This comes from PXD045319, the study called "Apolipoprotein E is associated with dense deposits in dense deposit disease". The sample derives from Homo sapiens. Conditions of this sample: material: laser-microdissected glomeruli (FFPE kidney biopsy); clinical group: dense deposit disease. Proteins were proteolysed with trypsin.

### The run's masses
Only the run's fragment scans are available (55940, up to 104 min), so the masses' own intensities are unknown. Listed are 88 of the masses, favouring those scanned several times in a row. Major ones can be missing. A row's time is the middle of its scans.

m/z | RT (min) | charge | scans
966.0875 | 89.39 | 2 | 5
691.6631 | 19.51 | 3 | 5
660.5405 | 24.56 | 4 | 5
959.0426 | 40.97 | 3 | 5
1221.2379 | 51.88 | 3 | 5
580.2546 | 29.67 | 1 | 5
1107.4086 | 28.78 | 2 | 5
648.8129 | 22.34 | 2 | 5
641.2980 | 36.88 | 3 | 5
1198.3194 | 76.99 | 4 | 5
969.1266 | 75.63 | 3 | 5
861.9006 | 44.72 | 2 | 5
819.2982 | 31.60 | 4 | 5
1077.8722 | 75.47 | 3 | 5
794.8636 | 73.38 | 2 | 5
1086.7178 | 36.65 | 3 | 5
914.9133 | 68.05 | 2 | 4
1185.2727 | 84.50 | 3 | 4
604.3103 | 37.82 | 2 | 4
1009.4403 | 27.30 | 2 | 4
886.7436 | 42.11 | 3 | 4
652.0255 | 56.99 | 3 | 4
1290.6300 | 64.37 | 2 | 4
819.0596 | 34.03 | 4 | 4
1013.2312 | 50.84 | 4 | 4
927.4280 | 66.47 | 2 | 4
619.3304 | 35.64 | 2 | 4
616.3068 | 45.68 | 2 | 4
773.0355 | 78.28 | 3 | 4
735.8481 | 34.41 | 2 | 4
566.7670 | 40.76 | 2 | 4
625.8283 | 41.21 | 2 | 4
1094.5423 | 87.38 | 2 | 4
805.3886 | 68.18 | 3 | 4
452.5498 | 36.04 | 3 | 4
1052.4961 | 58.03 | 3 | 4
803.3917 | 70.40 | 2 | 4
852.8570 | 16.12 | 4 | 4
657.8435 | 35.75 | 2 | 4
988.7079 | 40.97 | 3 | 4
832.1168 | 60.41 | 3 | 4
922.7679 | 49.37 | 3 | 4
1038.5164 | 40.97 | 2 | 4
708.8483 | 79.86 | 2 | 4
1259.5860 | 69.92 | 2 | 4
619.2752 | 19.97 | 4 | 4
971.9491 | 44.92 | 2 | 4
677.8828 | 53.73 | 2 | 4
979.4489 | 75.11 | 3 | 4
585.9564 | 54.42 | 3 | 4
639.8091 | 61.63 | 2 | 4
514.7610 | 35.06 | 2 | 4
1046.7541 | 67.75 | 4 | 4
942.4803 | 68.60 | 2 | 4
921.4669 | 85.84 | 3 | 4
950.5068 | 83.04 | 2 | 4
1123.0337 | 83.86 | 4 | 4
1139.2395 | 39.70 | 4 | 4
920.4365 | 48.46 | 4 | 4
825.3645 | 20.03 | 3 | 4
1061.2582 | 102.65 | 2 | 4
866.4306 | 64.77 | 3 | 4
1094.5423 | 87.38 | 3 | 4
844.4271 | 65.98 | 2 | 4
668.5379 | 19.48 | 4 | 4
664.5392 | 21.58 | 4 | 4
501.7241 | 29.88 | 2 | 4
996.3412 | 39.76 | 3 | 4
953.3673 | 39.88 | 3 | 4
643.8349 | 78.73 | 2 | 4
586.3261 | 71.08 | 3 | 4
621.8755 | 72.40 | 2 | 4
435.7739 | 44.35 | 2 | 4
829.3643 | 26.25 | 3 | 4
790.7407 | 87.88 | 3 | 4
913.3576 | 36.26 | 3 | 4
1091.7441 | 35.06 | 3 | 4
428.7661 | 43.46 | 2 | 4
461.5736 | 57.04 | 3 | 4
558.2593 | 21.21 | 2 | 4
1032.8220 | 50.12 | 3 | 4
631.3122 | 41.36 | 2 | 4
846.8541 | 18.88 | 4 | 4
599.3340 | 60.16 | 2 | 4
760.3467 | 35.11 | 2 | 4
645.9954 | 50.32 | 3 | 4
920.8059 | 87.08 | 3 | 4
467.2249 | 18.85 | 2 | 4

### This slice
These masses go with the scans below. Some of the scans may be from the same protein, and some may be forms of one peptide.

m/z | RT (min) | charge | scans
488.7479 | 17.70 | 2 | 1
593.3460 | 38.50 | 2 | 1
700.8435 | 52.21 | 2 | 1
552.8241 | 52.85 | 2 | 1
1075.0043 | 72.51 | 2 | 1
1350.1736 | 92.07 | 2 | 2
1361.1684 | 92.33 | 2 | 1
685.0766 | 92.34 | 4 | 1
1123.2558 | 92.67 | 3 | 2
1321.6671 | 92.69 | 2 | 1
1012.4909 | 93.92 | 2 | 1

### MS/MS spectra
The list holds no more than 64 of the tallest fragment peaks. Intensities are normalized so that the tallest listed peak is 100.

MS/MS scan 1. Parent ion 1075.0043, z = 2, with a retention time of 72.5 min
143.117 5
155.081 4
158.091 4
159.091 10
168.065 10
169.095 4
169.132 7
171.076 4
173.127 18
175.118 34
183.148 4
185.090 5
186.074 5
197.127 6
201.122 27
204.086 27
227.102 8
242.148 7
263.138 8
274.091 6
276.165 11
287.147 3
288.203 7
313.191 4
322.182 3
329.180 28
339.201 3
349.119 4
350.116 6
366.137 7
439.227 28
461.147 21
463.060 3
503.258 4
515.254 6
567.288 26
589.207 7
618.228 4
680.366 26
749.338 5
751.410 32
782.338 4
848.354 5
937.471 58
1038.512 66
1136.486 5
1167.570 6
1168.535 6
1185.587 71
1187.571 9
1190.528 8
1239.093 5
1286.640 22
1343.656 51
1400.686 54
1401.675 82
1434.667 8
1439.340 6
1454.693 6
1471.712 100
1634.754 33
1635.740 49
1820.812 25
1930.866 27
Assigned peaks:
175.118,y1
276.165,y2
439.227,y3
567.288,y4
680.366,y5
751.410,y6
937.471,y8
1038.512,y9
1185.587,y10
1286.640,y11
1343.656,y12
1400.686,y13
1471.712,y14
1634.754,y15
1820.812,y16
201.122,b2
329.180,b3
515.254,b4
749.338,b6
158.091,y1-NH3
1167.570,y10-H2O
1454.693,y14-NH3
1930.866,y17-H2O
173.127,a2
242.148,LQ internal
349.119,M[+31.9898]AGG internal
350.116,WM[+31.9898] internal
159.091,imm(W)
Candidates, best first:
1. SLQWM[+31.9898]AGGTFTGEALQYTR (90%)
Source protein: Collagen alpha-1(VI) chain (COL6A1, P12109)

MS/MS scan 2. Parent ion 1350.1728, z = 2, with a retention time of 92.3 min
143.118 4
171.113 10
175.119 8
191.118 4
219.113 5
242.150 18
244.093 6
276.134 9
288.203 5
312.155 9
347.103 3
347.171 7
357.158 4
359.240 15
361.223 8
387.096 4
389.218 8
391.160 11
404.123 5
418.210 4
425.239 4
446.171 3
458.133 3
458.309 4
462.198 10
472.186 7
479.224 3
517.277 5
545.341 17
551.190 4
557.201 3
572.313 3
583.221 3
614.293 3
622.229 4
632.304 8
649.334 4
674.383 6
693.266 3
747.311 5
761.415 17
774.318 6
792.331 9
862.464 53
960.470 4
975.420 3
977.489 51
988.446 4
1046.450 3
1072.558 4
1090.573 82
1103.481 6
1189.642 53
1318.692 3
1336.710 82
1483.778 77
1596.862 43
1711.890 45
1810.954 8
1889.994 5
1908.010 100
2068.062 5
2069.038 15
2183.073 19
Assigned peaks:
175.119,y1
288.203,y2
359.240,y3
458.309,y4
545.341,y5
674.383,y6
761.415,y7
862.464,y8
977.489,y9
1090.573,y10
1189.642,y11
1336.710,y12
1483.778,y13
1596.862,y14
1711.890,y15
1810.954,y16
1908.010,y17
2183.073,y19
171.113,b2
242.150,b3
389.218,b4
517.277,b5
632.304,b6
792.331,b7
988.446,b9
1103.481,b10
960.470,y9-NH3
1072.558,y10-H2O
1318.692,y12-H2O
1889.994,y17-H2O
614.293,b6-H2O
774.318,b7-H2O
143.118,a2
361.223,a4
191.118,AF-CO internal
219.113,AF internal
244.093,QD internal
276.134,FQ internal
312.155,PVD internal
347.171,AFQ internal
357.158,C[+57.0215]PV internal
391.160,FQD internal
404.123,QDC[+57.0215] internal
425.239,PVDL internal
462.198,AFQD internal
472.186,DC[+57.0215]PV internal
551.190,FQDC[+57.0215] internal
Candidates, best first:
1. AVAFQDC[+57.0215]PVDLFFVLDTSESVALR (99%)
Source protein: Collagen alpha-1(VI) chain (COL6A1, P12109)

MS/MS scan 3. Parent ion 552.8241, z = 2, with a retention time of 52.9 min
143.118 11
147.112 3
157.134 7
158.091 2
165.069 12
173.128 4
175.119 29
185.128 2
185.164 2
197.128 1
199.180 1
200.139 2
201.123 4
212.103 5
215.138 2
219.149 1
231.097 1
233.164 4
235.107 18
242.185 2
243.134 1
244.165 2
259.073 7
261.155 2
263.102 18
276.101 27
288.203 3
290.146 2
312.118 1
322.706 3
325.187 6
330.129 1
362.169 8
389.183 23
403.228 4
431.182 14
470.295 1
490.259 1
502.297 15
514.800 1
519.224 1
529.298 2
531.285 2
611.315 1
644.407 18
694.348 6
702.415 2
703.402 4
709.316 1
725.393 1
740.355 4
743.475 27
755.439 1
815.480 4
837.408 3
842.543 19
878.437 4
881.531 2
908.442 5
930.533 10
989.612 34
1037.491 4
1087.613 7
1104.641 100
Assigned peaks:
175.119,y1
290.146,y2
403.228,y3
502.297,y4
644.407,y5
322.706,y5^2+
743.475,y6
842.543,y7
989.612,y8
263.102,b2
362.169,b3
702.415,b6
930.533,b8
158.091,y1-NH3
235.107,a2
1104.641,p
470.295,K[+14.0157]VID internal
Candidates, best first:
1. DFVVK[+14.0157]VIDR (90%)
Source protein: Collagen alpha-1(VI) chain (COL6A1, P12109)

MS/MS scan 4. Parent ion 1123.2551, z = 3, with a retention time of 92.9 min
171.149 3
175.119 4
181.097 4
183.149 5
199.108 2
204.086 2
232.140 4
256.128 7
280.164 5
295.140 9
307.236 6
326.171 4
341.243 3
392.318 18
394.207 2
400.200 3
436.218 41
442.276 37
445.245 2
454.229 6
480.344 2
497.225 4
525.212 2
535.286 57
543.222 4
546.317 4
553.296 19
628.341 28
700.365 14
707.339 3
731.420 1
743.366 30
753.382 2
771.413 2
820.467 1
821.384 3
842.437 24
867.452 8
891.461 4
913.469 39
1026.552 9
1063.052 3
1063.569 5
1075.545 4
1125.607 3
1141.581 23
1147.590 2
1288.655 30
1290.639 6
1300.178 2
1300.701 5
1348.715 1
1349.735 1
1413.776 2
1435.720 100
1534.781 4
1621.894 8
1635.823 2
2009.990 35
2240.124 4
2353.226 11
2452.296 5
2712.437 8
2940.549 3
Assigned peaks:
1621.894,y14
1063.052,y19^2+
2240.124,y20
2353.226,y21
2452.296,y22
1300.178,y23^2+
2712.437,y24
2940.549,y26
543.222,b5
525.212,b5-H2O
Candidates, best first:
1. C[+57.0215]GPIDLLFVLDSSESIGLQNFEIAK[+14.0157]DFVVK (25%)
2. C[+57.0215]GPIDLLFVLDSSESIGLQNFE[+14.0157]IAKDFVVK (5%)
These differ only in where the modification sits.
Source protein: Collagen alpha-1(VI) chain (COL6A1, P12109), if the peptide is right

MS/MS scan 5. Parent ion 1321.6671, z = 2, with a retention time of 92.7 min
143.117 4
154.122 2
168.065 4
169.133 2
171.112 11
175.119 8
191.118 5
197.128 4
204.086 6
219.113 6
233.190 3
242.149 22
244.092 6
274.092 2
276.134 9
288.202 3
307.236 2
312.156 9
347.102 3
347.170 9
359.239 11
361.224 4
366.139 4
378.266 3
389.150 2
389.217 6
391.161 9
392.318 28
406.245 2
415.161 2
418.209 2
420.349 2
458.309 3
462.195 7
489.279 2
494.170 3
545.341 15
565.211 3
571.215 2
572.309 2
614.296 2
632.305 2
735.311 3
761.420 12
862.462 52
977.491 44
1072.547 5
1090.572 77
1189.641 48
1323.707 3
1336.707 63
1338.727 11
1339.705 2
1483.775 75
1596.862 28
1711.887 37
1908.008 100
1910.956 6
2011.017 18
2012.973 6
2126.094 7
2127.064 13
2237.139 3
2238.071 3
Relative to scan 2, the neutral mass is about 57.01 Da lighter. Recurring here: that scan's y9, y10, y11, y12, y13, y14, y15 and y17. Moved by the same mass: that scan's b7 to 735.311.
Assigned peaks:
175.119,y1
288.202,y2
359.239,y3
458.309,y4
545.341,y5
761.420,y7
862.462,y8
977.491,y9
1090.572,y10
1189.641,y11
1336.707,y12
1483.775,y13
1596.862,y14
1711.887,y15
1908.008,y17
2011.017,y18
171.112,b2
242.149,b3
389.217,b4
632.305,b6
735.311,b7
614.296,b6-H2O
143.117,a2
361.224,a4
169.133,PV-CO internal
191.118,AF-CO internal
197.128,PV internal
219.113,AF internal
244.092,QD internal
276.134,FQ internal
312.156,PVD internal
347.102,QDC internal
347.170,AFQ internal
391.161,FQD internal
415.161,DCPV internal
462.195,AFQD internal
494.170,FQDC internal
572.309,PVDLF internal
Candidates, best first:
1. AVAFQDCPVDLFFVLDTSESVALR (99%)
Source protein: Collagen alpha-1(VI) chain (COL6A1, P12109)

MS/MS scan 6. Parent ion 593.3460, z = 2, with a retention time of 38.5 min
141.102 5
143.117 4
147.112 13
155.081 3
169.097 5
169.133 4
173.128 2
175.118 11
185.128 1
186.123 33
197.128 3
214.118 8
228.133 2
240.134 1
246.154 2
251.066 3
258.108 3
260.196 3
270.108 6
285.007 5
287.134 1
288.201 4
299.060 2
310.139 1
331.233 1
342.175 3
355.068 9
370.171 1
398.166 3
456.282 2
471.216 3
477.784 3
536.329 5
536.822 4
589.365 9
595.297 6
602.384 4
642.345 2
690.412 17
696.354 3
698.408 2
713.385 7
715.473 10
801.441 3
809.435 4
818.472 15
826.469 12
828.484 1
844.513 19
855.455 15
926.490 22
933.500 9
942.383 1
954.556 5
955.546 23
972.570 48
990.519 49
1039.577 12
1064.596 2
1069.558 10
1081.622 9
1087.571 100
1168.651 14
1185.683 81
Assigned peaks:
147.112,y1
260.196,y2
331.233,y3
602.384,y5
715.473,y6
844.513,y7
972.570,y8
214.118,b2
342.175,b3
471.216,b4
855.455,b7
926.490,b8
1039.577,b9
456.282,y4-H2O
954.556,y8-H2O
955.546,y8-NH3
477.784,y8-H2O^2+
186.123,a2
1185.683,p
Candidates, best first:
1. NVQELKE[+14.0157]AIK (50%)
2. NVQELK[+14.0157]EAIK (40%)
These differ only in where the modification sits.
Source protein: Collagen alpha-1(VI) chain (COL6A1, P12109)

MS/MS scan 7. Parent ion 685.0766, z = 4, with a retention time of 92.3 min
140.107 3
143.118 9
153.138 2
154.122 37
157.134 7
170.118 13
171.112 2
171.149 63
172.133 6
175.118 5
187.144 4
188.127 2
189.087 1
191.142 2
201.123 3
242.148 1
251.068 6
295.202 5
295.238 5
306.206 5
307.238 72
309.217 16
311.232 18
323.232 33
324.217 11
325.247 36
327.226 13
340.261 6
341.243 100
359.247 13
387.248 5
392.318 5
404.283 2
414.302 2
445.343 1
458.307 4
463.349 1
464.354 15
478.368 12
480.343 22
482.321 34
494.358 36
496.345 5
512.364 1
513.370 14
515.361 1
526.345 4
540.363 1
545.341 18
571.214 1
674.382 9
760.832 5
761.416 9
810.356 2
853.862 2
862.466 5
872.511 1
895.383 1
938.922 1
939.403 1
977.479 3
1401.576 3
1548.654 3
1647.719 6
Assigned peaks:
175.118,y1
359.247,y3
458.307,y4
545.341,y5
674.382,y6
761.416,y7
862.466,y8
977.479,y9
171.112,b2
242.148,b3
1401.576,b12
1548.654,b13
1647.719,b14
143.118,a2
Candidates, best first:
1. AVAFQDC[+57.0215]PVDLFFVLDTSESVALR with a calcium ion in place of two protons (+37.947 Da); the site is not settled (40%)
Source protein: Collagen alpha-1(VI) chain (COL6A1, P12109), if the peptide is right

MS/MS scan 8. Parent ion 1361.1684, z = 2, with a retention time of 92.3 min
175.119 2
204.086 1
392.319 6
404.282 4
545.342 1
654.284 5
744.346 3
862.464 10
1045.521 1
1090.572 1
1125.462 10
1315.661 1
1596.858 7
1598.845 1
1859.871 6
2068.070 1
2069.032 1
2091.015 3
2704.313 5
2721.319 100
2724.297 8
Assigned peaks:
175.119,y1
545.342,y5
862.464,y8
1090.572,y10
1596.858,y14
2068.070,y18
654.284,b6
1125.462,b10
1859.871,b16
2721.319,p
Candidates, best first:
1. AVAFQDC[+57.0215]PVDLFFVLDTSESVALR with a sodium ion in place of a proton (+21.982 Da) (unlocalised) (40%)
Source protein: Collagen alpha-1(VI) chain (COL6A1, P12109), if the peptide is right

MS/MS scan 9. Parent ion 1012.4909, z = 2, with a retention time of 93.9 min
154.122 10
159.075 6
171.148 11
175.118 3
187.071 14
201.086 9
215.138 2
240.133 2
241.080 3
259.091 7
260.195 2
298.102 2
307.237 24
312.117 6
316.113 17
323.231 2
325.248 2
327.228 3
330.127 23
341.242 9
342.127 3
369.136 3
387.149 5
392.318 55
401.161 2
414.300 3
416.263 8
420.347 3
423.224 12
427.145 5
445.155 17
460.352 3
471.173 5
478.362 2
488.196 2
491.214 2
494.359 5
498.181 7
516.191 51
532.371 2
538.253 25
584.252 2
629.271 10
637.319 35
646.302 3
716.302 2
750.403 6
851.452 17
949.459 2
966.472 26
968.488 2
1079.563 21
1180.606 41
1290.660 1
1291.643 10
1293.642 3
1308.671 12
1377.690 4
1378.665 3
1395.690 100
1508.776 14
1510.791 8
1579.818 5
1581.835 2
Assigned peaks:
260.195,y2
423.224,y3
538.253,y4
637.319,y5
750.403,y6
851.452,y7
966.472,y8
1079.563,y9
1180.606,y10
1308.671,y11
1395.690,y12
1508.776,y13
1579.818,y14
187.071,b2
316.113,b3
445.155,b4
516.191,b5
629.271,b6
716.302,b7
949.459,y8-NH3
1290.660,y11-H2O
1291.643,y11-NH3
1377.690,y12-H2O
1378.665,y12-NH3
298.102,b3-H2O
427.145,b4-H2O
498.181,b5-H2O
159.075,a2
488.196,a5
201.086,AE internal
215.138,TI internal
241.080,EE-H2O internal
259.091,EE internal
312.117,AEE-H2O internal
330.127,AEE internal
491.214,IVDM[+31.9898] internal
Candidates, best first:
1. DAEEAISQTIDTIVDM[+31.9898]IK (90%)
Source protein: Collagen alpha-1(VI) chain (COL6A1, P12109)

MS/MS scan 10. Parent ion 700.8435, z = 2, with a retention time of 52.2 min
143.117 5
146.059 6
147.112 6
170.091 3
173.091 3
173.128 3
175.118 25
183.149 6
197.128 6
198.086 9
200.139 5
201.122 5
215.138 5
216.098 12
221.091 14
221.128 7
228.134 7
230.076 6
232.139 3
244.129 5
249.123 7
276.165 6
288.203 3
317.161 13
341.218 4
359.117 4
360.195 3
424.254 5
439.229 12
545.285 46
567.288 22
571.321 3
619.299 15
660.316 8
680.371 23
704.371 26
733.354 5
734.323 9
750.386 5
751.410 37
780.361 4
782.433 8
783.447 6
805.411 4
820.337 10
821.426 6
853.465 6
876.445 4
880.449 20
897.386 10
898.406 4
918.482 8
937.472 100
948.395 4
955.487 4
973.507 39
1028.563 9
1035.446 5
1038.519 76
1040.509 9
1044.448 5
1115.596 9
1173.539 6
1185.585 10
Compared with scan 1, this peptide measures about 748.32 Da lighter. The peaks in common include scan 1's y2, y3, y4, y5, y6, y8, y9 and y10.
Assigned peaks:
175.118,y1
276.165,y2
439.229,y3
567.288,y4
680.371,y5
751.410,y6
880.449,y7
937.472,y8
1038.519,y9
1185.585,y10
216.098,b3
198.086,b3-H2O
221.128,TF-CO internal
249.123,TF internal
Candidates, best first:
1. GGTFTGEALQYTR (99%)
Source protein: Collagen alpha-1(VI) chain (COL6A1, P12109)

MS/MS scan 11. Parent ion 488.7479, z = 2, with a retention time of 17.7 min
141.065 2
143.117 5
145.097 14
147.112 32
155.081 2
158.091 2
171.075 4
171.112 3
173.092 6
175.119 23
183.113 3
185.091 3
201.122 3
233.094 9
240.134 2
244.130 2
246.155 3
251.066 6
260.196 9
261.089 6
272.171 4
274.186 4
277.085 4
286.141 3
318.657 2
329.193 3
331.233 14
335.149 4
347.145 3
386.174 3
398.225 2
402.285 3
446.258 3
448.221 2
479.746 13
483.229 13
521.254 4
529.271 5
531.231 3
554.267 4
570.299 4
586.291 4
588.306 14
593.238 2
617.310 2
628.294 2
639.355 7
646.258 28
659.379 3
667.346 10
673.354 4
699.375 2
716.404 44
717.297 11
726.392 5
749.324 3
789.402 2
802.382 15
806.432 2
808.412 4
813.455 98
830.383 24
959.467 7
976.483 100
Assigned peaks:
147.112,y1
260.196,y2
331.233,y3
446.258,y4
659.379,y6
716.404,y7
813.455,y8
261.089,b2
531.231,b5
646.258,b6
717.297,b7
830.383,b8
699.375,y7-NH3
398.225,y8-H2O^2+
233.094,a2
802.382,a8
976.483,p
155.081,PG internal
386.174,GGRD internal
483.229,PGGRD internal
554.267,PGGRDA internal
Candidates, best first:
1. M[+31.9898]PGGRDALK (90%)
Source protein: Collagen alpha-1(VI) chain (COL6A1, P12109)

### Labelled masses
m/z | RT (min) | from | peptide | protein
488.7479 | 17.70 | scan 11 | M[+31.9898]PGGRDALK | COL6A1
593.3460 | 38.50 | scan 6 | NVQELKE[+14.0157]AIK (site uncertain) | COL6A1
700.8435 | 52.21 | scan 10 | GGTFTGEALQYTR | COL6A1
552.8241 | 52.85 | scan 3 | DFVVK[+14.0157]VIDR | COL6A1
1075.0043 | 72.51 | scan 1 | SLQWM[+31.9898]AGGTFTGEALQYTR | COL6A1
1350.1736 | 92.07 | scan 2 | AVAFQDC[+57.0215]PVDLFFVLDTSESVALR | COL6A1
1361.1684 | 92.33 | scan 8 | AVAFQDC[+57.0215]PVDLFFVLDTSESVALR with a sodium ion in place of a proton (+21.982 Da); the site is not settled (only a guess) | COL6A1, if the peptide is right
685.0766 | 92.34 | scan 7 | AVAFQDC[+57.0215]PVDLFFVLDTSESVALR with a calcium ion in place of two protons (+37.947 Da); the site is not settled (only a guess) | COL6A1, if the peptide is right
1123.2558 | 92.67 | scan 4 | C[+57.0215]GPIDLLFVLDSSESIGLQNFEIAK[+14.0157]DFVVK (only a guess) | COL6A1, if the peptide is right
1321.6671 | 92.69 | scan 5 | AVAFQDCPVDLFFVLDTSESVALR | COL6A1
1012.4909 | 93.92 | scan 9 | DAEEAISQTIDTIVDM[+31.9898]IK | COL6A1

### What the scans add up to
- Scans 1, 2, 3, 5, 6, 9, 10 and 11: 7 peptides of Collagen alpha-1(VI) chain (COL6A1, P12109). These scans cover residues 28-51, 106-114, 223-240, 636-644 and 683-711 of its 1028 residues. Scans 4, 7 and 8 may belong here too.